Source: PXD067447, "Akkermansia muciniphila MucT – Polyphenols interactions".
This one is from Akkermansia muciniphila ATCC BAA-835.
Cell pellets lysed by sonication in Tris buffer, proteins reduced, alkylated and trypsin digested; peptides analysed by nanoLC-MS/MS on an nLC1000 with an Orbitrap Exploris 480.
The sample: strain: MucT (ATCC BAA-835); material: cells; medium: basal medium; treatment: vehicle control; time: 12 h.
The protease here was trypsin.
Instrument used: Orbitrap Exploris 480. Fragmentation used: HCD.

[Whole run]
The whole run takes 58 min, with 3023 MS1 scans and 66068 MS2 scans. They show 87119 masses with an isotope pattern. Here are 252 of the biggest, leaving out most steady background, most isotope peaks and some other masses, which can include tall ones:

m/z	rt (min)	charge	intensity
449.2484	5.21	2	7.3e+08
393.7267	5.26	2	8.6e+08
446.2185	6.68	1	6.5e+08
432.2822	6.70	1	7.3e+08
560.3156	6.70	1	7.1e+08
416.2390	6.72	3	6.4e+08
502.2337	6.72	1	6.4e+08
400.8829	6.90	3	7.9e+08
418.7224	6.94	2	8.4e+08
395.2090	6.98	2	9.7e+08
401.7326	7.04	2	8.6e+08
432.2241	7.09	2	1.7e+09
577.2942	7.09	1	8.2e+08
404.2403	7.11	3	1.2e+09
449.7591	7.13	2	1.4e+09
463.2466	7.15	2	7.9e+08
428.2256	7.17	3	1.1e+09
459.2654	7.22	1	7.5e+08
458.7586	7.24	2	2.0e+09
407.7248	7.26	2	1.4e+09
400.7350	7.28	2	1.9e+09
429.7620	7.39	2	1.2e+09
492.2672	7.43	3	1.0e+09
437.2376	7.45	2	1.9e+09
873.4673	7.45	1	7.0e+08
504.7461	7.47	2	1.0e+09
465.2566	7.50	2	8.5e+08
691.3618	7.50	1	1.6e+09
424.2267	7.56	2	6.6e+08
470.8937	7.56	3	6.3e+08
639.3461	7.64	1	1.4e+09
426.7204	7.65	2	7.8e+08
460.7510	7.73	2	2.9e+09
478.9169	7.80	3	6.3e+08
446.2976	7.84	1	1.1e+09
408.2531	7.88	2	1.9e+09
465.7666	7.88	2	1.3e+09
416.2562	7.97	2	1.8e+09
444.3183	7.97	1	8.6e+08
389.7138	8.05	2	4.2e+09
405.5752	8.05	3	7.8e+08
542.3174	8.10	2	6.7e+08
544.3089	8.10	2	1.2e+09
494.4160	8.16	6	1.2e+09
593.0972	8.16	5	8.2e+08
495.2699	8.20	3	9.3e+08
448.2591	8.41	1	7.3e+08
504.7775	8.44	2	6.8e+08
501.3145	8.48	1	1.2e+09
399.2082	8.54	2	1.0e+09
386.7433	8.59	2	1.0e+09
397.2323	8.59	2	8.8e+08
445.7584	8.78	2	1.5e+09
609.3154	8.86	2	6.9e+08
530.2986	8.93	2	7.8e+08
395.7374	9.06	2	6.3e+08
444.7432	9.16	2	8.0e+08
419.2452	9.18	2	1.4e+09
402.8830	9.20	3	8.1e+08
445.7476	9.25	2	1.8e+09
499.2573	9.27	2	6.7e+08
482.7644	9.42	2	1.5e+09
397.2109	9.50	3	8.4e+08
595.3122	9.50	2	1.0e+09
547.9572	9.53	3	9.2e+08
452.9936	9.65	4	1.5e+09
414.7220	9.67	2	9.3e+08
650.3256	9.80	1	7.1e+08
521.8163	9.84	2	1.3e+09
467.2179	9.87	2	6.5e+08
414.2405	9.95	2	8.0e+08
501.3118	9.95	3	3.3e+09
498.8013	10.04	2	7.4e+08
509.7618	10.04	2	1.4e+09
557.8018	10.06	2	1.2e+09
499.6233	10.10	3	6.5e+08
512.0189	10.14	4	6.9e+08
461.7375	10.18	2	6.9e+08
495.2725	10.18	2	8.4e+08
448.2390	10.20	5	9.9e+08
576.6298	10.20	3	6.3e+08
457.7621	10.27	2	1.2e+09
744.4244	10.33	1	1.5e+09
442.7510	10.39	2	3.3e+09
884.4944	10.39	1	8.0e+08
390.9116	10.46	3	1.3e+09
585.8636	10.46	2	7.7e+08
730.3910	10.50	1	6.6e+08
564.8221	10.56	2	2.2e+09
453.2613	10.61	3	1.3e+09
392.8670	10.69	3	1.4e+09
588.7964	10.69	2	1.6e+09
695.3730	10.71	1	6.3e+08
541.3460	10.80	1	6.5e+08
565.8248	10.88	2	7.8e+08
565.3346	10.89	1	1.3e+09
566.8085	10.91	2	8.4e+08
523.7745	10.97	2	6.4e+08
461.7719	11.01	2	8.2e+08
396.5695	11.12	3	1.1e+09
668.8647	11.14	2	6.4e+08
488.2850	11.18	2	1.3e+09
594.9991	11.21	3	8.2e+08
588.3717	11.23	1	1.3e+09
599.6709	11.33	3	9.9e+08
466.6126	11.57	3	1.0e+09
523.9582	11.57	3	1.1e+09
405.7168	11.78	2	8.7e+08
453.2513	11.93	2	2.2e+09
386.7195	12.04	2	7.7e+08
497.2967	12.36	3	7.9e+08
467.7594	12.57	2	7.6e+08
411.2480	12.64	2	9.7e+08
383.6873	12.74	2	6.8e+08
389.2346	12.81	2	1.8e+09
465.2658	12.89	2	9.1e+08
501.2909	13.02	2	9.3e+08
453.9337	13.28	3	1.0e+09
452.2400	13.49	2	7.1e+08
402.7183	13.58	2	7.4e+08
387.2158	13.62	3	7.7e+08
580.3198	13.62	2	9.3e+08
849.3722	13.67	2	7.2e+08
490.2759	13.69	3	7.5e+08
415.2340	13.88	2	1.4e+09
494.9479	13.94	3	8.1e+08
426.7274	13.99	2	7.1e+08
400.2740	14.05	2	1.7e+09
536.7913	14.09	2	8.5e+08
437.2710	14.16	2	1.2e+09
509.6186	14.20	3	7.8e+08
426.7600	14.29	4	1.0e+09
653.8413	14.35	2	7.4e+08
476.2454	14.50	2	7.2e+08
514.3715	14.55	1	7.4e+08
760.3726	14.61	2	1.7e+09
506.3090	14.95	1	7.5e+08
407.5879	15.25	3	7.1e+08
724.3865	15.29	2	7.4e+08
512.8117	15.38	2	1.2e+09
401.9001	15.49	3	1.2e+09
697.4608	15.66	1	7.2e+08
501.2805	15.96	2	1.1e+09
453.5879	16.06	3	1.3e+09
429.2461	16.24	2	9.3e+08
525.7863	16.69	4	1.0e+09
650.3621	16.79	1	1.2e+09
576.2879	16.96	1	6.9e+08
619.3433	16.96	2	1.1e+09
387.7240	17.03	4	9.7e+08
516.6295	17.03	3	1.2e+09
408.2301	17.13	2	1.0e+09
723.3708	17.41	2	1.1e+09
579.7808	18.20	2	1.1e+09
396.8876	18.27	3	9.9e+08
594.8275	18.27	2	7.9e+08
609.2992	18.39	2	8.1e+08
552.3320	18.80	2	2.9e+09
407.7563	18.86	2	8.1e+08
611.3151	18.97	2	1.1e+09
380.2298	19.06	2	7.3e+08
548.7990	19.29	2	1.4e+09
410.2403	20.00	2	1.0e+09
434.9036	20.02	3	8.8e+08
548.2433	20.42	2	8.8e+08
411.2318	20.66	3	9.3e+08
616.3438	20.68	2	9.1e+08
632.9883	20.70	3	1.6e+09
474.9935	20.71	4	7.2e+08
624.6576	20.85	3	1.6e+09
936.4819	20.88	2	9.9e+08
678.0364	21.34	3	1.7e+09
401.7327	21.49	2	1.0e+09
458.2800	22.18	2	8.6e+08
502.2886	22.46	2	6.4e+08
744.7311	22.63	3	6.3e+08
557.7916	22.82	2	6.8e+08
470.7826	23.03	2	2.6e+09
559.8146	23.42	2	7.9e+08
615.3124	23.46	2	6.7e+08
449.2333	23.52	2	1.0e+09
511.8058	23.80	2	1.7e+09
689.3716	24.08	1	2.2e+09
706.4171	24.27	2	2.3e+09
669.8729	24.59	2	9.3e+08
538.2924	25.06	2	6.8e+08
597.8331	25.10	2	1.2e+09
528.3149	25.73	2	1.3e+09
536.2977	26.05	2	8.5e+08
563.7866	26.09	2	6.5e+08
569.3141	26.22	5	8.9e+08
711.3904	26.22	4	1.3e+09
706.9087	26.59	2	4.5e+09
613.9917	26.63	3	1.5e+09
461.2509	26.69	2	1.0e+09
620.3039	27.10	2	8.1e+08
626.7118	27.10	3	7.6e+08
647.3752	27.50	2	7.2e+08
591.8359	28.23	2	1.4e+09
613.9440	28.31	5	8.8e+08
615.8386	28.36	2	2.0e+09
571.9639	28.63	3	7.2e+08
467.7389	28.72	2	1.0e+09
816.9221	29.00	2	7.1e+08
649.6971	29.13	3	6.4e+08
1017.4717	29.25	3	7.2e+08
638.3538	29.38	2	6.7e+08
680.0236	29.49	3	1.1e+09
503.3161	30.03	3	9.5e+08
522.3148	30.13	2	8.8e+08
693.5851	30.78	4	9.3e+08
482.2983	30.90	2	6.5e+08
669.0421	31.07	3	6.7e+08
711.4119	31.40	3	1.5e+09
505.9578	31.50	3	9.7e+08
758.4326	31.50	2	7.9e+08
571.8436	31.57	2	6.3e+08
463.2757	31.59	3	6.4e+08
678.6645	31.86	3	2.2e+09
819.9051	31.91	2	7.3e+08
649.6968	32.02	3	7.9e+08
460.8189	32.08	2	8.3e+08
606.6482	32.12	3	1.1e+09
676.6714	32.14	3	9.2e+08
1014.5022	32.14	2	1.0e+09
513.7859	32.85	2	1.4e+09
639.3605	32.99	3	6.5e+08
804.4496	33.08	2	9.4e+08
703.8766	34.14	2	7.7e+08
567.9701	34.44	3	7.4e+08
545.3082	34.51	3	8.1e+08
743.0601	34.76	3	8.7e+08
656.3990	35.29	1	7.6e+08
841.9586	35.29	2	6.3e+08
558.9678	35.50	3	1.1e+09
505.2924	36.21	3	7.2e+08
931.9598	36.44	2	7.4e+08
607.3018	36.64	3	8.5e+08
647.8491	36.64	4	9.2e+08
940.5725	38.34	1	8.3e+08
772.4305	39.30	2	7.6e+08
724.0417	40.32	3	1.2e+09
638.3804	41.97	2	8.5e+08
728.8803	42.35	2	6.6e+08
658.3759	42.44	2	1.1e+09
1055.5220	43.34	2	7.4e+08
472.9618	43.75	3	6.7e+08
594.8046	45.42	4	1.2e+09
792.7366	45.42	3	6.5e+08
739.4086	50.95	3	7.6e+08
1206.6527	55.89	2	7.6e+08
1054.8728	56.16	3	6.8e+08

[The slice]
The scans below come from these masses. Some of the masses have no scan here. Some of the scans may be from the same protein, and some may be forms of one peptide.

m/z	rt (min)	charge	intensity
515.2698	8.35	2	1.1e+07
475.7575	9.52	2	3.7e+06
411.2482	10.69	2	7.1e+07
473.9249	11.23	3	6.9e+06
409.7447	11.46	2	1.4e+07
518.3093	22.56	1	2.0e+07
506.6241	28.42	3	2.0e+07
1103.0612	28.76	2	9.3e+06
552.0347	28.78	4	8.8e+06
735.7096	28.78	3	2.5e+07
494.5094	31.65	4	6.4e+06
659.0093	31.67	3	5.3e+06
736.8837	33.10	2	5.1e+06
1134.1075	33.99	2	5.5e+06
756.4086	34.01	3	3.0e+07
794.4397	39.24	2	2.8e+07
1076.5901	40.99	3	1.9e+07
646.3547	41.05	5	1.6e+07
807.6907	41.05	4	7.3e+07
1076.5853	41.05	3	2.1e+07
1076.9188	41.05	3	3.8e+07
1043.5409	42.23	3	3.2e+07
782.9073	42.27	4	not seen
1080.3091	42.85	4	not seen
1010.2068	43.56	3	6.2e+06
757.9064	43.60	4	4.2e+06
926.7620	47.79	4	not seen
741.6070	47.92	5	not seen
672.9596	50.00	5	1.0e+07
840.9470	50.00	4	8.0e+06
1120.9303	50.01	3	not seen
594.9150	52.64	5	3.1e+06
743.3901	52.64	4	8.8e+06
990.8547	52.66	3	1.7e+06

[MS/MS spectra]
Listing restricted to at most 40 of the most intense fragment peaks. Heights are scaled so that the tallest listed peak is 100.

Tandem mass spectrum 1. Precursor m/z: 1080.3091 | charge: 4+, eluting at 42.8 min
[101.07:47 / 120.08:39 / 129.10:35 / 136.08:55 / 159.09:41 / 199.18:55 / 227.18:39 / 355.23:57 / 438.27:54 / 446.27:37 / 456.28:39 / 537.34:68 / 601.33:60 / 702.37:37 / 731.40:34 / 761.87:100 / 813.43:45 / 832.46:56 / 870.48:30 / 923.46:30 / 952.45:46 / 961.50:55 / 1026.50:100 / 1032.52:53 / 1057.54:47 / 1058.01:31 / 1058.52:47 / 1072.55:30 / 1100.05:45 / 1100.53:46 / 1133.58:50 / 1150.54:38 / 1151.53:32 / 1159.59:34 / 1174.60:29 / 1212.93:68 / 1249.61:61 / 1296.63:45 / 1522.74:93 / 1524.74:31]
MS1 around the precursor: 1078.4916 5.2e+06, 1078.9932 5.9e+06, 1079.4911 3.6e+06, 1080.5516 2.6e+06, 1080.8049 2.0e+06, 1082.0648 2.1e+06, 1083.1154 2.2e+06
Peaks accounted for: y(4) at 446.27 | y(7) +DAV at 731.40 | y(8) +T at 832.46 | y(9) +E at 961.50 | y(11) +TA at 1133.58 | y(12) +Y at 1296.63 | y(14) +PE at 1522.74 | y(14) 2+ at 761.87 | b(2) +II at 227.18 | b(3) +Q at 355.23 | b(4) +T at 456.28 | y(19)-H2O 2+ at 1026.50 | b(4)-H2O at 438.27 | b(5)-H2O at 537.34 | a(2) at 199.18 | imm Q at 101.07 | imm F at 120.08 | imm Y at 136.08
Suggested sequence: IIQTVQPDEIYNLAAQSHVKVSFDVPEYTAETDAVGTLR
Confidence: strong, 90%
Close rivals: nothing close
From: GDP-mannose 4,6-dehydratase (gmd, B2URI9)

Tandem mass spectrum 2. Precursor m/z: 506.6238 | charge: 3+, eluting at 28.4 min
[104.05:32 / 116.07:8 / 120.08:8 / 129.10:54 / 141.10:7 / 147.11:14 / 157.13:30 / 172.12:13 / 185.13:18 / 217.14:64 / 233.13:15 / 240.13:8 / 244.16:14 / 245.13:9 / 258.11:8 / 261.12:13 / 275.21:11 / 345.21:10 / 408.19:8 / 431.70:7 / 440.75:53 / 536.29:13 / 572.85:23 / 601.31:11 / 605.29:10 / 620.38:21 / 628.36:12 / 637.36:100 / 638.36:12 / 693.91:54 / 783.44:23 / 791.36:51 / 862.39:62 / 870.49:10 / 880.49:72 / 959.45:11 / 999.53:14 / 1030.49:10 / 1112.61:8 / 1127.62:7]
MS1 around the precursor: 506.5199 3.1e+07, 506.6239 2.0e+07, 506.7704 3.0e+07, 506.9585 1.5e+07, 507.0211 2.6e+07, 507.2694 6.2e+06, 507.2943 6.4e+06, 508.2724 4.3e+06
Peaks accounted for: y(1) +K at 147.11 | y(2) +K at 275.21 | y(10) 2+ at 572.85 | y(11) 2+ +E at 637.36 | y(12) 2+ +L at 693.91 | b(2) +ML at 245.13 | y(1)-H2O at 129.10 | y(11)-H2O 2+ at 628.36 | a(2) at 217.14 | imm M at 104.05
Suggested sequence: MLEAVRILGMEKK
Confidence: strong, 90%
Close rivals: nothing close
From: GDP-mannose 4,6-dehydratase (gmd, B2URI9)
Probable co-eluting peptide: IAGEVKDFDPAPYFKTPK (4+, m/z 506.52): b(2) at 185.13 | y(2) at 244.16 | y(3) at 345.21 | y(5) at 620.38 | y(6) at 783.44 | y(7) at 880.49

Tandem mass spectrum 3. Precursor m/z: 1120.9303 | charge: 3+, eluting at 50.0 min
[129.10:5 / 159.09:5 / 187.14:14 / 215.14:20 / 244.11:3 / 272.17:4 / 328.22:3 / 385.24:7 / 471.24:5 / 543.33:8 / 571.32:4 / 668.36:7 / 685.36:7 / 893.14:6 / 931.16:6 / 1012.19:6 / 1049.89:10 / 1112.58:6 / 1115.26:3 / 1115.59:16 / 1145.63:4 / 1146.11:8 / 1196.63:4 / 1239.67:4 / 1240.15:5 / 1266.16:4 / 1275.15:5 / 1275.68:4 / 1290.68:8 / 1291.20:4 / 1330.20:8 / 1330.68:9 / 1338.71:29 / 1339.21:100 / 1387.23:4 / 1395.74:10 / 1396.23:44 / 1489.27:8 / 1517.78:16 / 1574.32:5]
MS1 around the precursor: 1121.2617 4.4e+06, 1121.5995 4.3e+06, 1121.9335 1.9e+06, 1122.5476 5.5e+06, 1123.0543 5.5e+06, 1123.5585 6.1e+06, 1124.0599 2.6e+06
Peaks accounted for: y(18) 2+ at 1145.63 | y(20) 2+ +ST at 1239.67 | y(22) 2+ +PT at 1338.71 | y(23) 2+ +N at 1395.74 | b(2) +TL at 215.14 | b(3) +L at 328.22 | b(4) +G at 385.24 | b(5) +W at 571.32 | b(6) +N at 685.36 | y(1)-H2O at 129.10 | y(22)-NH3 2+ at 1330.20 | y(23)-NH3 2+ at 1387.23 | a(2) at 187.14 | a(5) at 543.33 | precursor-NH3 3+ at 1115.26 | LGWN internal at 471.24 | imm W at 159.09
Suggested sequence: TLLGWNPTSTPFEELVRIMVRHDMKYVK
Confidence: strong, 90%
Close rivals: nothing close
From: GDP-mannose 4,6-dehydratase (gmd, B2URI9)

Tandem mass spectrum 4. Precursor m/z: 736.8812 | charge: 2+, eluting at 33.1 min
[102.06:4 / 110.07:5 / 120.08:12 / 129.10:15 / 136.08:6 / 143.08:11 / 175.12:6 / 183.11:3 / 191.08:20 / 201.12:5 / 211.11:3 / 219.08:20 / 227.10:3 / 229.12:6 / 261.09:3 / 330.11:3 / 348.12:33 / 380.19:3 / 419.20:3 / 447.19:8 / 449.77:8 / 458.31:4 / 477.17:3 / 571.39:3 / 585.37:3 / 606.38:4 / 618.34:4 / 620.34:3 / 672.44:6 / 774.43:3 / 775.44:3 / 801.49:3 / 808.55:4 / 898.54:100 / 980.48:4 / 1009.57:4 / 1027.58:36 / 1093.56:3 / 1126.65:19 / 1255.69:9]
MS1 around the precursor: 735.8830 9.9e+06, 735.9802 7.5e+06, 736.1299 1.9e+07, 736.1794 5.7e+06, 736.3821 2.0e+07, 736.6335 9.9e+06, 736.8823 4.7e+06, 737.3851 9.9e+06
Peaks accounted for: y(1) +R at 175.12 | y(7) at 980.48 | y(8) +L at 1093.56 | b(3) +IEH at 380.19 | imm E at 102.06 | imm H at 110.07 | imm Y at 136.08
Suggested sequence: IEHLYLDEWVR
Confidence: strong, 90%
Close rivals: nothing close
From: GDP-mannose 4,6-dehydratase (gmd, B2URI9)

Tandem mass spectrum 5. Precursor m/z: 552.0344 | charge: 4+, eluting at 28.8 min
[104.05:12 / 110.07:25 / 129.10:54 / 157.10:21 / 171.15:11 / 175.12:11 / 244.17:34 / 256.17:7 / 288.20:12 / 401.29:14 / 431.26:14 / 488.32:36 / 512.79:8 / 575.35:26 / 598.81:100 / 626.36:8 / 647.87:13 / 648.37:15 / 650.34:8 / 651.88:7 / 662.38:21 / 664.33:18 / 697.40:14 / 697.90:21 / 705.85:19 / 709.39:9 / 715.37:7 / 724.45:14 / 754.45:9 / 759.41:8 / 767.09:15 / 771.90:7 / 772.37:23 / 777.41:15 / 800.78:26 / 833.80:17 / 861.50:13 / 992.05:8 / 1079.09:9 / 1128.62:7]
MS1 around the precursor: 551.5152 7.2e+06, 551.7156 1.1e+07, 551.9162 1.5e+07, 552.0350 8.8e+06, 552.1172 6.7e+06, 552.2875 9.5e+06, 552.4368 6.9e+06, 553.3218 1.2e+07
Peaks accounted for: y(1) +R at 175.12 | y(2) +I at 288.20 | y(3) +L at 401.29 | y(4) +S at 488.32 | y(5) +S at 575.35 | y(6) +S at 662.38 | y(7) +D at 777.41 | b(6) at 724.45 | b(7) +H at 861.50 | b(7) 2+ at 431.26 | b(8) 2+ +Y at 512.79 | b(10) 2+ +GD at 598.81 | b(11) 2+ +M at 664.33 | b(13) 2+ +TD at 772.37 | y(7)-H2O at 759.41 | b(12)-H2O 2+ at 705.85 | imm M at 104.05 | imm H at 110.07
Suggested sequence: NRLINLHYGDMTDSSSLIR
Confidence: very strong, 99%
Close rivals: nothing close
From: GDP-mannose 4,6-dehydratase (gmd, B2URI9)

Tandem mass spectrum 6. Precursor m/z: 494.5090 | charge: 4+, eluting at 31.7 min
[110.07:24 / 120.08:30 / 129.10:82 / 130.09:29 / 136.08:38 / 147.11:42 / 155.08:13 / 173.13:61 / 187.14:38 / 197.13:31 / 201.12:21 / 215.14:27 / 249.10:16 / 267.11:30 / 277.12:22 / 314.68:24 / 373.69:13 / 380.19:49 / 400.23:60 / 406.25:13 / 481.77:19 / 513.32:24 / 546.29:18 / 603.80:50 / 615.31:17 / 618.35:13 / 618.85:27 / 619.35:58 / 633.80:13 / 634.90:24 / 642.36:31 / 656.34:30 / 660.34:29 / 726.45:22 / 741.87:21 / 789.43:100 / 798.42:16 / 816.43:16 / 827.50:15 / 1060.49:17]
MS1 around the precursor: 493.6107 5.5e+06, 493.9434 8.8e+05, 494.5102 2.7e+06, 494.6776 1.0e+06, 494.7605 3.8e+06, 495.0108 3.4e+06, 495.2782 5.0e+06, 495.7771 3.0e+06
Peaks accounted for: y(1) +K at 147.11 | y(3) +MK at 406.25 | y(7) 2+ at 481.77 | y(8) 2+ +E at 546.29 | y(9) 2+ +D at 603.80 | y(10) 2+ +L at 660.34 | y(11) 2+ +Y at 741.87 | y(12) 2+ +L at 798.42 | b(3) +IEH at 380.19 | b(5) +LY at 656.34 | y(1)-H2O at 129.10 | y(1)-NH3 at 130.09 | a(2) at 215.14 | imm H at 110.07 | imm Y at 136.08
Suggested sequence: IEHLYLDEWVRDMKK
Confidence: very strong, 99%
Close rivals: nothing close
From: GDP-mannose 4,6-dehydratase (gmd, B2URI9)
Probable co-eluting peptide: SIFEIPGAR (2+, m/z 495.28): b(2) at 201.12 | y(4) at 400.23 | y(5) at 513.32 | y(6) at 642.36 | y(7) at 789.43

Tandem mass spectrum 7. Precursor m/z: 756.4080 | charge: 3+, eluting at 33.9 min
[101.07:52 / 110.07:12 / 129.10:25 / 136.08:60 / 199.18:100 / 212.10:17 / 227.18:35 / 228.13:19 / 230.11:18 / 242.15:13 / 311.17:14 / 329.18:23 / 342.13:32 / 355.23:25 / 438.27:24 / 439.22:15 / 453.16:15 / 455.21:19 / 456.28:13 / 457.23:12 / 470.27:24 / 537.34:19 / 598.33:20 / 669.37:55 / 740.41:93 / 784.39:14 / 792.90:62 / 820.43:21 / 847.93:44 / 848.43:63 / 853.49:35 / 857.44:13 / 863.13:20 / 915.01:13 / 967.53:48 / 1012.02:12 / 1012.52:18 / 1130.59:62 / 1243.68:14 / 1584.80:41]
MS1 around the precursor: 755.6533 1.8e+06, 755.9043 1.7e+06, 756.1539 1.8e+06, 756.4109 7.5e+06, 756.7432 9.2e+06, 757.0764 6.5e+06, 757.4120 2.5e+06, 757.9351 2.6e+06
Against scan 1, this peptide measures about 2051.01 Da lighter. Shared peaks include that scan's b(2), b(3) and b(4).
Peaks accounted for: y(4) at 470.27 | y(5) +Q at 598.33 | y(6) +A at 669.37 | y(7) +A at 740.41 | y(8) +L at 853.49 | y(9) +N at 967.53 | y(10) +Y at 1130.59 | y(11) +I at 1243.68 | y(14) +PDE at 1584.80 | y(14) 2+ at 792.90 | b(2) +II at 227.18 | b(3) +Q at 355.23 | b(4) +T at 456.28 | y(1)-H2O at 129.10 | y(14)-NH3 2+ at 784.39 | y(15)-H2O 2+ at 847.93 | y(15)-NH3 2+ at 848.43 | y(18)-H2O 2+ at 1012.02 | y(18)-NH3 2+ at 1012.52 | b(4)-H2O at 438.27 | b(5)-H2O at 537.34 | a(2) at 199.18 | QT-H2O internal at 212.10 | VQ internal at 228.13 | QT internal at 230.11 | IQ internal at 242.15 | QTV-H2O internal at 311.17 | QTV internal at 329.18 | PDE internal at 342.13 | PDEI internal at 455.21 | imm Q at 101.07 | imm H at 110.07 | imm Y at 136.08
Suggested sequence: IIQTVQPDEIYNLAAQSHVK
Confidence: very strong, 99%
Close rivals: nothing close
From: GDP-mannose 4,6-dehydratase (gmd, B2URI9)

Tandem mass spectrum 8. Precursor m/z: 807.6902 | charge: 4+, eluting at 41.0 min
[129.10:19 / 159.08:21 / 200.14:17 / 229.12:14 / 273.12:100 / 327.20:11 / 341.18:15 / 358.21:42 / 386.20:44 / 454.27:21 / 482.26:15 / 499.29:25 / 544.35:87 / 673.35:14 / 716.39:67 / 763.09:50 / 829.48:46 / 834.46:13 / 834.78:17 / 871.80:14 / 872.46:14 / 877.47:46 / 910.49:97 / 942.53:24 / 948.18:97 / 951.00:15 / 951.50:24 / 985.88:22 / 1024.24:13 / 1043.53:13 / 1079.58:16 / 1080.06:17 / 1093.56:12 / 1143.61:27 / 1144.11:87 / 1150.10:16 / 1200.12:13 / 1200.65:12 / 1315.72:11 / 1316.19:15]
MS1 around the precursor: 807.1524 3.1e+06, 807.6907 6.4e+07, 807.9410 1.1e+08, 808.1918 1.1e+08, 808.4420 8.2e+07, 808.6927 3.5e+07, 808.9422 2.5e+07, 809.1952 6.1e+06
Peaks accounted for: y(5) at 544.35 | y(7) +GD at 716.39 | y(8) +L at 829.48 | y(20) 3+ at 763.09 | y(22) 3+ +VD at 834.46 | y(23) 3+ +E at 877.47 | y(24) 3+ +V at 910.49 | y(25) 3+ +L at 948.18 | y(26) 3+ +I at 985.88 | b(2) +TG at 159.08 | b(3) +N at 273.12 | b(4) +I at 386.20 | b(5) +L at 499.29 | b(21) 2+ at 1200.12 | y(1)-H2O at 129.10 | y(2)-H2O at 200.14 | b(5)-NH3 at 482.26 | a(4) at 358.21 | VE internal at 229.12 | PTK internal at 327.20
Suggested sequence: TGNILVEVDPKYFRPAEVEQLLGDPTKAK
Confidence: strong, 90%
Close rivals: nothing close
From: GDP-mannose 4,6-dehydratase (gmd, B2URI9)

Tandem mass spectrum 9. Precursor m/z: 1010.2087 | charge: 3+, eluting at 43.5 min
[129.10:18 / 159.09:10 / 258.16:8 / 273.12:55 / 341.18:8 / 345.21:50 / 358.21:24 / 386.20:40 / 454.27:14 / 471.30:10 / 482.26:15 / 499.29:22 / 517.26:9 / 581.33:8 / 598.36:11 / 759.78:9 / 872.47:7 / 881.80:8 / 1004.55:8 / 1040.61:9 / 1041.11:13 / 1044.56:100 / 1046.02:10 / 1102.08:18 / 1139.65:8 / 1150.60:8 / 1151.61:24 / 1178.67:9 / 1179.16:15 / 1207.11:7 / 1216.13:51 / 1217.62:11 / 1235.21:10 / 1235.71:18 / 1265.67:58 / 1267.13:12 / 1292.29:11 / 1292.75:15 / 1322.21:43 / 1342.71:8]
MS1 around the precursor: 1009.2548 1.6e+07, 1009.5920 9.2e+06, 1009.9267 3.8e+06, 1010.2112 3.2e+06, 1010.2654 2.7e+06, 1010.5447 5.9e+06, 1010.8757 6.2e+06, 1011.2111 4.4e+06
Relative to scan 8, the neutral mass is about 199.13 Da lighter. Shared peaks include scan 8's b(3), b(4) and b(5). Shifted by that mass: scan 8's y(5) to 345.21 (y(3) here), y(7) to 517.26 (y(5) here).
Peaks accounted for: y(3) +PTK at 345.21 | y(5) +GD at 517.26 | y(18) 2+ at 1044.56 | y(19) 2+ +D at 1102.08 | y(20) 2+ +V at 1151.61 | y(21) 2+ +E at 1216.13 | y(22) 2+ +V at 1265.67 | y(23) 2+ +L at 1322.21 | b(3) +TGN at 273.12 | b(4) +I at 386.20 | b(5) +L at 499.29 | b(6) +V at 598.36 | b(24) 2+ at 1342.71 | y(1)-H2O at 129.10 | y(21)-H2O 2+ at 1207.11 | b(5)-NH3 at 482.26 | b(6)-NH3 at 581.33 | a(4) at 358.21 | a(5) at 471.30 | precursor-NH3 3+ at 1004.55 | DPK internal at 341.18
Suggested sequence: TGNILVEVDPKYFRPAEVEQLLGDPTK
Confidence: strong, 90%
Close rivals: nothing close
From: GDP-mannose 4,6-dehydratase (gmd, B2URI9)

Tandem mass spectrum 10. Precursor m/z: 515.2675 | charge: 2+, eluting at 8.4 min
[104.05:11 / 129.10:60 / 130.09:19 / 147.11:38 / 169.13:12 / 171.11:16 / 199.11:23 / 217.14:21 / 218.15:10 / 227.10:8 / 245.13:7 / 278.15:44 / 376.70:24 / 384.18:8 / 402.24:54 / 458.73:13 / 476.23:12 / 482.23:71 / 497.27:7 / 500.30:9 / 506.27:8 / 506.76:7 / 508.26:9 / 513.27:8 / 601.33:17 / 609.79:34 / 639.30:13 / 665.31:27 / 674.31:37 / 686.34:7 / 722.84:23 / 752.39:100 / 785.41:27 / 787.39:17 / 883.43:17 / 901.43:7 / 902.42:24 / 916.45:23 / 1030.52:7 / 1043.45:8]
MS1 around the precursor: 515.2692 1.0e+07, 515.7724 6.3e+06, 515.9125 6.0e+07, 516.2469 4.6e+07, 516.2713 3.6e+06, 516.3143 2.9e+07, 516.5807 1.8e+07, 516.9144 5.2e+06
Peaks accounted for: y(1) +K at 147.11 | y(2) +M at 278.15 | y(5) +RHD at 686.34 | y(6) +V at 785.41 | y(7) +M at 916.45 | y(7) 2+ at 458.73 | b(2) +IM at 245.13 | b(4) +VR at 500.30 | b(6) +HD at 752.39 | b(6) 2+ at 376.70 | b(7) +M at 883.43 | y(1)-H2O at 129.10 | y(1)-NH3 at 130.09 | a(2) at 217.14 | precursor-H2O 2+ at 506.27 | precursor-NH3 2+ at 506.76 | VRHD internal at 508.26 | imm M at 104.05
Suggested sequence: IMVRHDMK
Confidence: strong, 90%
Close rivals: nothing close
From: GDP-mannose 4,6-dehydratase (gmd, B2URI9)
Probable co-eluting peptide: TPEGMKDGEAQPSAK (3+, m/z 515.91): b(2) at 199.11 | y(2) at 218.15 | y(6) at 601.33 | y(8) at 787.39 | y(9) at 902.42 | y(10) at 1030.52

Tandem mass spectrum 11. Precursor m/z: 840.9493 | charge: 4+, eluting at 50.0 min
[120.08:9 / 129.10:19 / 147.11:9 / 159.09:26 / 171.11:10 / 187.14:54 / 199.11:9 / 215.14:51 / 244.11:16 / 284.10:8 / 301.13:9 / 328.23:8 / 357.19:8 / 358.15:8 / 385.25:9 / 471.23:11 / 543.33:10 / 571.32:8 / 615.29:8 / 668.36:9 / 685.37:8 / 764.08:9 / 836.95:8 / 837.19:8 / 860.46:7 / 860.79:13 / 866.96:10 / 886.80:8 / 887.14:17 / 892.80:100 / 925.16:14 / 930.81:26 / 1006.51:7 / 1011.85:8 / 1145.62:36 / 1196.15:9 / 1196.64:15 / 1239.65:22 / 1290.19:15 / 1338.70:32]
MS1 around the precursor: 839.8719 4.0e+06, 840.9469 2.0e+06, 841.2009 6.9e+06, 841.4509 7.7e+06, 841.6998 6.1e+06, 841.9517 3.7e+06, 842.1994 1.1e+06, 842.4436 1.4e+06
The same neutral mass as scan 3, in a different charge state and at about the same time. Shared peaks include that scan's b(2), b(3), b(4), b(5), b(6), y(18) 2+, y(20) 2+ and y(22) 2+.
Peaks accounted for: y(1) +K at 147.11 | y(18) 2+ at 1145.62 | y(18) 3+ at 764.08 | y(19) 2+ +T at 1196.15 | y(20) 2+ +S at 1239.65 | y(21) 2+ +T at 1290.19 | y(21) 3+ at 860.46 | y(22) 2+ +P at 1338.70 | y(22) 3+ at 892.80 | y(23) 3+ +N at 930.81 | y(25) 3+ +GW at 1011.85 | b(2) +TL at 215.14 | b(3) +L at 328.23 | b(4) +G at 385.25 | b(5) +W at 571.32 | b(6) +N at 685.37 | y(1)-H2O at 129.10 | a(2) at 187.14 | a(5) at 543.33 | LG internal at 171.11 | PT internal at 199.11 | GW internal at 244.11 | WN internal at 301.13 | LGW internal at 357.19 | GWN internal at 358.15 | LGWN internal at 471.23 | imm F at 120.08 | imm W at 159.09 | y(21) 3+ iso1 at 860.79 | y(19) 2+ iso1 at 1196.64
Suggested sequence: TLLGWNPTSTPFEELVRIMVRHDMKYVK
Confidence: strong, 90%
Close rivals: nothing close
From: GDP-mannose 4,6-dehydratase (gmd, B2URI9)

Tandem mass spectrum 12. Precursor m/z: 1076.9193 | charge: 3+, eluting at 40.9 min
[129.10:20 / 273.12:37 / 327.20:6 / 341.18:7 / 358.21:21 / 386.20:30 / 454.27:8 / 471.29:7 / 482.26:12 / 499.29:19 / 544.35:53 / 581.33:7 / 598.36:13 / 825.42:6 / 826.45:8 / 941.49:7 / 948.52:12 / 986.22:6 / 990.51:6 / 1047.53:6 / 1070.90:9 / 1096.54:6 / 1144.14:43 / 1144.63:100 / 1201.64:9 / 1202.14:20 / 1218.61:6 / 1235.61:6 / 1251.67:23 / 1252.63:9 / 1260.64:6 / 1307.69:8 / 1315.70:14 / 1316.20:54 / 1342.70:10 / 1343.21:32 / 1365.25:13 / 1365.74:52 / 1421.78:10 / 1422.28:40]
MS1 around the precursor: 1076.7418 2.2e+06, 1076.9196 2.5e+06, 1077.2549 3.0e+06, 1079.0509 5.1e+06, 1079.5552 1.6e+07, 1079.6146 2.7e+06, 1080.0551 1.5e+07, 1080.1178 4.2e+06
Peaks accounted for: y(5) at 544.35 | y(20) 2+ at 1144.63 | y(21) 2+ +D at 1202.14 | y(22) 2+ +V at 1251.67 | y(23) 2+ +E at 1316.20 | y(24) 2+ +V at 1365.74 | y(25) 2+ +L at 1422.28 | b(3) +TGN at 273.12 | b(4) +I at 386.20 | b(5) +L at 499.29 | b(6) +V at 598.36 | b(9) +EVD at 941.49 | b(24) 2+ at 1343.21 | y(1)-H2O at 129.10 | y(23)-NH3 2+ at 1307.69 | b(5)-NH3 at 482.26 | b(6)-NH3 at 581.33 | a(4) at 358.21 | a(5) at 471.29 | precursor-H2O 3+ at 1070.90 | PTK internal at 327.20 | DPK internal at 341.18
Suggested sequence: TGNILVEVDPKYFRPAEVEQ[Deamidated]LLGDPTKAK
Confidence: very weak, 30%
Close rivals: nothing close
From: GDP-mannose 4,6-dehydratase (gmd, B2URI9), if the peptide is right

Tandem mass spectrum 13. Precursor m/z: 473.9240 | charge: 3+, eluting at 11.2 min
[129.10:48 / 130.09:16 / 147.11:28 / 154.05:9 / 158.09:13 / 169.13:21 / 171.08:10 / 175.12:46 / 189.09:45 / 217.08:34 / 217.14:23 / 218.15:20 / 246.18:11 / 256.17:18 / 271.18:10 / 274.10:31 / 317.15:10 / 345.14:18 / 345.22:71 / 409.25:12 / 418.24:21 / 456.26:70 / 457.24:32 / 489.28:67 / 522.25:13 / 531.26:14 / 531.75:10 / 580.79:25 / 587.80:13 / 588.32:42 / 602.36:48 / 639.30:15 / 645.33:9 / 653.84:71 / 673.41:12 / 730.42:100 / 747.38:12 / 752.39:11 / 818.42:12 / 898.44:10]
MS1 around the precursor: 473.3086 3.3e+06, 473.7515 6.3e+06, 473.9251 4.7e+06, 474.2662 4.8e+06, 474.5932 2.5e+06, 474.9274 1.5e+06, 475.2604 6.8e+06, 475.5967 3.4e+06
Against scan 10, this peptide measures about 390.23 Da heavier. The peaks in common include that scan's b(6) and y(1). Moved by the same mass, divided by the ion's charge: scan 10's y(7) 2+ to 653.84 (y(10) 2+ here).
Peaks accounted for: y(1) +K at 147.11 | y(2) +V at 246.18 | y(3) +Y at 409.25 | y(9) 2+ at 588.32 | y(10) 2+ +M at 653.84 | b(6) at 752.39 | b(9) 2+ +MKY at 587.80 | y(1)-H2O at 129.10 | y(1)-NH3 at 130.09 | y(10)-NH3 2+ at 645.33 | a(2) at 217.14
Suggested sequence: IMVRHDMKYVK
Confidence: very strong, 99%
Close rivals: nothing close
From: GDP-mannose 4,6-dehydratase (gmd, B2URI9)

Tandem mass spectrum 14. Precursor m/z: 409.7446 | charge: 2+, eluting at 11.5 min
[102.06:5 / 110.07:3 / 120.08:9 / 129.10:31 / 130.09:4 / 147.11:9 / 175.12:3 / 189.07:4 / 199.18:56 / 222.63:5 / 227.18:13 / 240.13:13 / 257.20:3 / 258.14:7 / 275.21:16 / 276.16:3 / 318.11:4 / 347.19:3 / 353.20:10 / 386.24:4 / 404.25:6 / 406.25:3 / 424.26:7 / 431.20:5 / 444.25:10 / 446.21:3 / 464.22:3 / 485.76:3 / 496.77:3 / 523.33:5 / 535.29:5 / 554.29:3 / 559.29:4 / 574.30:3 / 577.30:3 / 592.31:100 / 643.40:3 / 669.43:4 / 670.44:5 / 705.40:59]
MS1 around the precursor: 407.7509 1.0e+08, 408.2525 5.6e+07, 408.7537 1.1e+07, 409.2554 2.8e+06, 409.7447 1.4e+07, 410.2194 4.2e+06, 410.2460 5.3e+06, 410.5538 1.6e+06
Peaks accounted for: y(1) +K at 147.11 | y(2) +K at 275.21 | y(3) +E at 404.25 | y(4) +M at 535.29 | y(5) +G at 592.31 | y(6) +L at 705.40 | y(6) 2+ at 353.20 | b(2) +IL at 227.18 | y(1)-H2O at 129.10 | y(1)-NH3 at 130.09 | y(2)-H2O at 257.20 | y(3)-H2O at 386.24 | y(5)-H2O at 574.30 | a(2) at 199.18 | GM internal at 189.07 | EK-H2O internal at 240.13 | EK internal at 258.14 | GME internal at 318.11 | LGME internal at 431.20 | GMEK internal at 446.21 | imm E at 102.06
Suggested sequence: ILGMEKK
Confidence: very strong, 99%
Close rivals: nothing close
From: GDP-mannose 4,6-dehydratase (gmd, B2URI9)

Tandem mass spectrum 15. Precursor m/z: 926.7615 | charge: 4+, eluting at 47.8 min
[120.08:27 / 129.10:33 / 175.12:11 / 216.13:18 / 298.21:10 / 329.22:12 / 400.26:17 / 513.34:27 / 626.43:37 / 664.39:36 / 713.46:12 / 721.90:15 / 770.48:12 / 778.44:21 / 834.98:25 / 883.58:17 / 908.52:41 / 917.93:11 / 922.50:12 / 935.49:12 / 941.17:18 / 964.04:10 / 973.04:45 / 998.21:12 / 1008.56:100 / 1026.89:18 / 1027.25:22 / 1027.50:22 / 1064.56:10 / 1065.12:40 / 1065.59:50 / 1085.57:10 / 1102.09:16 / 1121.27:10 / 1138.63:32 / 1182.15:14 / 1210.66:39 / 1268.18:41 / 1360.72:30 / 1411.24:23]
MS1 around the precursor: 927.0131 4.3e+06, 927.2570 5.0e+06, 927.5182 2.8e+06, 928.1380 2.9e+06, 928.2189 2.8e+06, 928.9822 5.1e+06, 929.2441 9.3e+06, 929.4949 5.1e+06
Peaks accounted for: y(1) +R at 175.12 | y(11) 2+ at 664.39 | y(12) 2+ +D at 721.90 | y(13) 2+ +I at 778.44 | y(14) 2+ +L at 834.98 | y(15) 2+ +F at 908.52 | y(16) 2+ +E at 973.04 | y(17) 2+ +A at 1008.56 | y(19) 2+ +FL at 1138.63 | y(20) 2+ +S at 1182.15 | y(21) 2+ +G at 1210.66 | y(22) 2+ +D at 1268.18 | y(24) 2+ +GQ at 1360.72 | y(25) 2+ +T at 1411.24 | y(25) 3+ at 941.17 | y(28) 3+ +SGI at 1026.89 | y(29) 3+ +I at 1064.56 | b(2) +SK at 216.13 | b(3) +I at 329.22 | b(4) +A at 400.26 | b(5) +L at 513.34 | b(6) +I at 626.43 | b(7) +S at 713.46 | b(8) +G at 770.48 | b(9) +I at 883.58 | y(16)-H2O 2+ at 964.04 | precursor-NH3 4+ at 922.50 | IAL internal at 298.21 | imm F at 120.08
Suggested sequence: SKIALISGITGQDGSFLAEFLIDKGYEVHGILRR
Confidence: very strong, 99%
Close rivals: nothing close
From: GDP-mannose 4,6-dehydratase (gmd, B2URI9)

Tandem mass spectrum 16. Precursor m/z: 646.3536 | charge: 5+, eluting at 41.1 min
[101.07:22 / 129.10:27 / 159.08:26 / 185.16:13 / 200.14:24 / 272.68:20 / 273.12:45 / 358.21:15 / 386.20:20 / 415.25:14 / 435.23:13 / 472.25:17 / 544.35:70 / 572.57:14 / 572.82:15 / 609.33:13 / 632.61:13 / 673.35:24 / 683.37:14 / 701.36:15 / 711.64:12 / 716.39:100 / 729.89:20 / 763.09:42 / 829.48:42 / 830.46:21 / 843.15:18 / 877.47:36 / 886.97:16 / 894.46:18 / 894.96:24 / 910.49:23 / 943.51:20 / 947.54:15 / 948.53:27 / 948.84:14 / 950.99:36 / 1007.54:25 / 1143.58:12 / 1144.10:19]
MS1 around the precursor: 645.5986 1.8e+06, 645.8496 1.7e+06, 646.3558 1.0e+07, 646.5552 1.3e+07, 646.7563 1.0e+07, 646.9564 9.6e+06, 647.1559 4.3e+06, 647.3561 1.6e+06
The same neutral mass as scan 8, at another charge and at about the same time. Shared peaks include scan 8's b(3), b(4), y(5), y(7), y(8), y(20) 3+, y(23) 3+ and y(24) 3+.
Peaks accounted for: y(5) at 544.35 | y(5) 2+ at 272.68 | y(7) +GD at 716.39 | y(8) +L at 829.48 | y(8) 2+ at 415.25 | y(20) 3+ at 763.09 | y(23) 3+ +EVD at 877.47 | y(24) 3+ +V at 910.49 | b(2) +TG at 159.08 | b(3) +N at 273.12 | b(4) +I at 386.20 | b(20) 2+ at 1143.58 | y(1)-H2O at 129.10 | y(2)-H2O at 200.14 | b(13)-H2O 2+ at 729.89 | a(4) at 358.21 | imm Q at 101.07
Suggested sequence: TGNILVEVDPKYFRPAEVEQLLGDPTKAK
Confidence: strong, 90%
Close rivals: nothing close
From: GDP-mannose 4,6-dehydratase (gmd, B2URI9)

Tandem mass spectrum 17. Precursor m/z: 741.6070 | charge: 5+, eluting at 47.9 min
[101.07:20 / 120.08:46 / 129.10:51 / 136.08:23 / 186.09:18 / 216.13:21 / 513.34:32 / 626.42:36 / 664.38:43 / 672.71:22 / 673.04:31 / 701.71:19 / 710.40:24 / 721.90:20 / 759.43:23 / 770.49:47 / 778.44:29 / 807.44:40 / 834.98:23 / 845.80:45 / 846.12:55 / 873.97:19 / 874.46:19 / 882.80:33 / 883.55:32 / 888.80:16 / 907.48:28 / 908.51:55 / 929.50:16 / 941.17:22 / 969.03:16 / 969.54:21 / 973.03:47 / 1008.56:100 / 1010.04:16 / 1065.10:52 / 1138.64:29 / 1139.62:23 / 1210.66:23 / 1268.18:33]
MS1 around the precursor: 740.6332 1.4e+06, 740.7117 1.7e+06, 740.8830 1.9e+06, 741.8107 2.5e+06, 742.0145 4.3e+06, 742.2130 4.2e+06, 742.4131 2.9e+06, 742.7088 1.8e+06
Same neutral mass as scan 15, in a different charge state and at about the same time. Shared peaks include that scan's y(14) 2+, y(15) 2+, y(16) 2+, y(17) 2+, y(19) 2+, y(21) 2+, y(22) 2+ and y(25) 3+.
Peaks accounted for: y(11) 2+ at 664.38 | y(12) 2+ +D at 721.90 | y(13) 2+ +I at 778.44 | y(14) 2+ +L at 834.98 | y(15) 2+ +F at 908.51 | y(16) 2+ +E at 973.03 | y(17) 2+ +A at 1008.56 | y(17) 3+ at 672.71 | y(18) 2+ +L at 1065.10 | y(18) 3+ at 710.40 | y(19) 2+ +F at 1138.64 | y(19) 3+ at 759.43 | y(21) 2+ +GS at 1210.66 | y(21) 3+ at 807.44 | y(22) 2+ +D at 1268.18 | y(24) 3+ +GQ at 907.48 | y(25) 3+ +T at 941.17 | b(2) +SK at 216.13 | b(5) +IAL at 513.34 | b(6) +I at 626.42 | b(8) +SG at 770.49 | GQ internal at 186.09 | imm Q at 101.07 | imm F at 120.08 | imm Y at 136.08 | y(17) 3+ iso1 at 673.04
Suggested sequence: SKIALISGITGQDGSFLAEFLIDKGYEVHGILRR
Confidence: very strong, 99%
Close rivals: nothing close
From: GDP-mannose 4,6-dehydratase (gmd, B2URI9)

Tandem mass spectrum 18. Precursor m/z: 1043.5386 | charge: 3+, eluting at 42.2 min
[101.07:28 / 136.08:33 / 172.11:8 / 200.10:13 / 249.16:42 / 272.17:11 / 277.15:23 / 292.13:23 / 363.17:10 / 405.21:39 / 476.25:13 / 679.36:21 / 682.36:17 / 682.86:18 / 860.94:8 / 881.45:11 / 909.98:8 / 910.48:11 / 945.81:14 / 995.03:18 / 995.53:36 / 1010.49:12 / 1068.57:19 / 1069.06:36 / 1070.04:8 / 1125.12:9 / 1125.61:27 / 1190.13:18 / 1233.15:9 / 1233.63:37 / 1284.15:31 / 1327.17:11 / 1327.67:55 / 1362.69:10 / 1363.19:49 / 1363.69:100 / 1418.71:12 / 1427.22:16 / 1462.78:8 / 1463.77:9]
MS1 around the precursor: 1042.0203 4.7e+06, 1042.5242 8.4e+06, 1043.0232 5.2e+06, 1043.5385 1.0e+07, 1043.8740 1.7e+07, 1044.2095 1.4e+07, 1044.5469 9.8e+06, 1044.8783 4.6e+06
Peaks accounted for: y(2) +PR at 272.17 | y(5) +PFY at 679.36 | y(7) +TT at 881.45 | y(8) +E at 1010.49 | y(11) +PQK at 1363.69 | y(11) 2+ at 682.36 | y(12) +V at 1462.78 | y(15) 2+ +VQE at 909.98 | y(17) 2+ +GL at 995.03 | y(18) 2+ +F at 1068.57 | y(19) 2+ +L at 1125.12 | y(21) 2+ +SE at 1233.15 | y(23) 2+ +ST at 1327.17 | y(24) 2+ +A at 1362.69 | b(2) +IY at 277.15 | b(3) +Q at 405.21 | b(4) +A at 476.25 | a(2) at 249.16 | QA-CO internal at 172.11 | QA internal at 200.10 | YQ internal at 292.13 | YQA internal at 363.17 | imm Q at 101.07 | imm Y at 136.08 | y(11) 2+ iso1 at 682.86 | y(15) 2+ iso1 at 910.48 | y(17) 2+ iso1 at 995.53 | y(12) iso1 at 1463.77
Suggested sequence: IYQASTSELFGLVQEVPQKETTPFYPR
Confidence: very strong, 99%
Close rivals: nothing close
From: GDP-mannose 4,6-dehydratase (gmd, B2URI9)

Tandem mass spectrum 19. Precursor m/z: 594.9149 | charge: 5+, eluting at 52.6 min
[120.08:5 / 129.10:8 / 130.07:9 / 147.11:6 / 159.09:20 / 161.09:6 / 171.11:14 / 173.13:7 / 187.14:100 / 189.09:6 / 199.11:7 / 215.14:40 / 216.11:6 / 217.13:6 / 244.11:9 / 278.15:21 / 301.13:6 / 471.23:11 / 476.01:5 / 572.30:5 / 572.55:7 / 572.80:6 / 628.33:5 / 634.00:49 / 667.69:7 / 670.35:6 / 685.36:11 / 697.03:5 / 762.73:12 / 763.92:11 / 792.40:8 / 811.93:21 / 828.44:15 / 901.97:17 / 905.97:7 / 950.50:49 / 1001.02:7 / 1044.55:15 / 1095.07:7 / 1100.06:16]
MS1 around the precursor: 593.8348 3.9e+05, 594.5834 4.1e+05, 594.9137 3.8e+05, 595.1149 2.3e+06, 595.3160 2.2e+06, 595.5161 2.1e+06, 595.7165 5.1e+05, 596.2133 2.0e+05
Relative to scan 11, the neutral mass is about 390.23 Da lighter. Recurring here: that scan's b(2), b(6) and y(1). Shifted by that mass, divided by the ion's charge: scan 11's y(18) 2+ to 950.50 (y(15) 2+ here), y(18) 3+ to 634.00 (y(15) 3+ here), y(19) 2+ to 1001.02 (y(16) 2+ here), y(20) 2+ to 1044.55 (y(17) 2+ here), y(21) 2+ to 1095.07 (y(18) 2+ here).
Peaks accounted for: y(1) +K at 147.11 | y(2) +M at 278.15 | y(12) 2+ at 763.92 | y(13) 2+ +E at 828.44 | y(14) 2+ +F at 901.97 | y(15) 2+ +P at 950.50 | y(15) 3+ at 634.00 | y(16) 2+ +T at 1001.02 | y(16) 3+ at 667.69 | y(17) 2+ +S at 1044.55 | y(18) 2+ +T at 1095.07 | y(19) 3+ +P at 762.73 | b(2) +TL at 215.14 | b(6) at 685.36 | y(1)-H2O at 129.10 | a(2) at 187.14 | TS-CO internal at 161.09 | LG internal at 171.11 | TS internal at 189.09 | PT internal at 199.11 | GW-CO internal at 216.11 | GW internal at 244.11 | WN internal at 301.13 | LGWN internal at 471.23 | imm F at 120.08 | imm W at 159.09
Suggested sequence: TLLGWNPTSTPFEELVRIMVRHDMK
Confidence: strong, 90%
Close rivals: nothing close
From: GDP-mannose 4,6-dehydratase (gmd, B2URI9)

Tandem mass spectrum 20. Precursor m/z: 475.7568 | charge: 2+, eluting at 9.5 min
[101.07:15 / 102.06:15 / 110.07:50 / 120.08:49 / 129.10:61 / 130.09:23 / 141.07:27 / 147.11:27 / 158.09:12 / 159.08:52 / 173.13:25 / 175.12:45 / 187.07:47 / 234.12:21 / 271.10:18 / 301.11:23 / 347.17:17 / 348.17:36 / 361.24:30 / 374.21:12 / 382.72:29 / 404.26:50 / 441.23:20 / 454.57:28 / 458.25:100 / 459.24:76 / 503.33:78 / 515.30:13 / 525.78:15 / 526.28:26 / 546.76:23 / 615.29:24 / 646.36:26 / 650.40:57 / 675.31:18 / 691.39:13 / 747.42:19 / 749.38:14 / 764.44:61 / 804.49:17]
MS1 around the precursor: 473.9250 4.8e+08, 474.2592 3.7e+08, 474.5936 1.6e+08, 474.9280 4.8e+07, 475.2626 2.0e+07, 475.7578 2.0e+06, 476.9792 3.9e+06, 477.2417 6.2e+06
Peaks accounted for: y(1) +K at 147.11 | y(3) +TR at 404.26 | y(4) +V at 503.33 | y(5) +F at 650.40 | y(6) +N at 764.44 | y(6) 2+ at 382.72 | b(2) +GE at 187.07 | b(3) +N at 301.11 | y(1)-H2O at 129.10 | y(1)-NH3 at 130.09 | y(6)-NH3 at 747.42 | y(6)-NH3 2+ at 374.21 | a(2) at 159.08 | imm E at 102.06 | imm F at 120.08
Suggested sequence: GENFVTRK
Confidence: very strong, 99%
Close rivals: nothing close
From: GDP-mannose 4,6-dehydratase (gmd, B2URI9)

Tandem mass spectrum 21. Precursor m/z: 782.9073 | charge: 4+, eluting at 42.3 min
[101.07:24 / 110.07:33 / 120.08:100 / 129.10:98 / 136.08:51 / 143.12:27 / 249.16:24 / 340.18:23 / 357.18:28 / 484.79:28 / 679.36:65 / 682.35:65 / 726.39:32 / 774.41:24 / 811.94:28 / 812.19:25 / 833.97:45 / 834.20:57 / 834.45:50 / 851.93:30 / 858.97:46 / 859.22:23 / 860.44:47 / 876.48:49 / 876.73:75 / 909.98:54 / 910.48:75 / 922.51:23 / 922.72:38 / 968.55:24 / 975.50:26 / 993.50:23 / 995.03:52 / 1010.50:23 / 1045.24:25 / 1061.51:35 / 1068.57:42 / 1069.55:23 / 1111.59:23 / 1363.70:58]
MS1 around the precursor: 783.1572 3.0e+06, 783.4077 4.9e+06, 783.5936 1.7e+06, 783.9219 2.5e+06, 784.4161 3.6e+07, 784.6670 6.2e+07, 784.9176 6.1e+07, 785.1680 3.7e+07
Same neutral mass as scan 18, in a different charge state and at about the same time. Recurring here: scan 18's y(5), y(8), y(11), y(11) 2+, y(15) 2+, y(17) 2+ and y(18) 2+.
Peaks accounted for: y(5) at 679.36 | y(5) 2+ at 340.18 | y(8) +ETT at 1010.50 | y(11) +PQK at 1363.70 | y(11) 2+ at 682.35 | y(14) 2+ +QEV at 860.44 | y(15) 2+ +V at 909.98 | y(17) 2+ +GL at 995.03 | y(18) 2+ +F at 1068.57 | b(9) at 993.50 | y(14)-NH3 2+ at 851.93 | a(2) at 249.16 | VQE internal at 357.18 | imm Q at 101.07 | imm F at 120.08 | imm Y at 136.08 | y(15) 2+ iso1 at 910.48
Suggested sequence: IYQASTSELFGLVQEVPQKETTPFYPR
Confidence: strong, 90%
Close rivals: nothing close
From: GDP-mannose 4,6-dehydratase (gmd, B2URI9)

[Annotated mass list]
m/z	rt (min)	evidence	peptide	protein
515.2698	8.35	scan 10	IMVRHDMK	gmd
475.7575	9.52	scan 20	GENFVTRK	gmd
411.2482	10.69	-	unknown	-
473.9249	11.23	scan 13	IMVRHDMKYVK	gmd
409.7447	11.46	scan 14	ILGMEKK	gmd
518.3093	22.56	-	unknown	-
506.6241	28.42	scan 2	MLEAVRILGMEKK	gmd
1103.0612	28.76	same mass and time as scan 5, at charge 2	NRLINLHYGDMTDSSSLIR	gmd
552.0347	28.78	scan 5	NRLINLHYGDMTDSSSLIR	gmd
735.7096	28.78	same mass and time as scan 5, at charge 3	NRLINLHYGDMTDSSSLIR	gmd
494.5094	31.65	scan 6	IEHLYLDEWVRDMKK	gmd
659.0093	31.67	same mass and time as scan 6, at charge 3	IEHLYLDEWVRDMKK	gmd
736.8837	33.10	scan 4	IEHLYLDEWVR	gmd
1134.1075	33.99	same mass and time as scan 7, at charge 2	IIQTVQPDEIYNLAAQSHVK	gmd
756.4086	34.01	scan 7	IIQTVQPDEIYNLAAQSHVK	gmd
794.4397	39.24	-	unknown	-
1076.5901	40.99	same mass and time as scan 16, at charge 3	TGNILVEVDPKYFRPAEVEQLLGDPTKAK	gmd
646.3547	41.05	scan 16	TGNILVEVDPKYFRPAEVEQLLGDPTKAK	gmd
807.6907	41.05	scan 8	TGNILVEVDPKYFRPAEVEQLLGDPTKAK	gmd
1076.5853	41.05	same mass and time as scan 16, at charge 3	TGNILVEVDPKYFRPAEVEQLLGDPTKAK	gmd
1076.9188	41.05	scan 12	TGNILVEVDPKYFRPAEVEQ[Deamidated]LLGDPTKAK (only a guess)	gmd, if the peptide is right
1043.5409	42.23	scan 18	IYQASTSELFGLVQEVPQKETTPFYPR	gmd
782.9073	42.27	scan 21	IYQASTSELFGLVQEVPQKETTPFYPR	gmd
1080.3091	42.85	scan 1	IIQTVQPDEIYNLAAQSHVKVSFDVPEYTAETDAVGTLR	gmd
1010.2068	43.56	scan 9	TGNILVEVDPKYFRPAEVEQLLGDPTK	gmd
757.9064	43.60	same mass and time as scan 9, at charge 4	TGNILVEVDPKYFRPAEVEQLLGDPTK	gmd
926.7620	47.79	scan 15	SKIALISGITGQDGSFLAEFLIDKGYEVHGILRR	gmd
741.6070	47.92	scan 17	SKIALISGITGQDGSFLAEFLIDKGYEVHGILRR	gmd
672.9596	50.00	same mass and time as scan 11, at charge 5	TLLGWNPTSTPFEELVRIMVRHDMKYVK	gmd
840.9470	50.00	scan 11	TLLGWNPTSTPFEELVRIMVRHDMKYVK	gmd
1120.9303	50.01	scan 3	TLLGWNPTSTPFEELVRIMVRHDMKYVK	gmd
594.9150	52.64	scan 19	TLLGWNPTSTPFEELVRIMVRHDMK	gmd
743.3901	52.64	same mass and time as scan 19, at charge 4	TLLGWNPTSTPFEELVRIMVRHDMK	gmd
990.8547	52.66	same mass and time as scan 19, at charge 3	TLLGWNPTSTPFEELVRIMVRHDMK	gmd

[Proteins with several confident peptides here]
- Scans 1, 2, 3, 4, 5, 6, 7, 8, 9, 10, 11, 13, 14, 15, 16, 17, 18, 19, 20 and 21: 16 peptides of GDP-mannose 4,6-dehydratase (gmd, B2URI9). These scans cover residues 2-35, 44-129, 132-158, 197-204 and 294-350 of its 355 residues. Scan 12 may belong here too.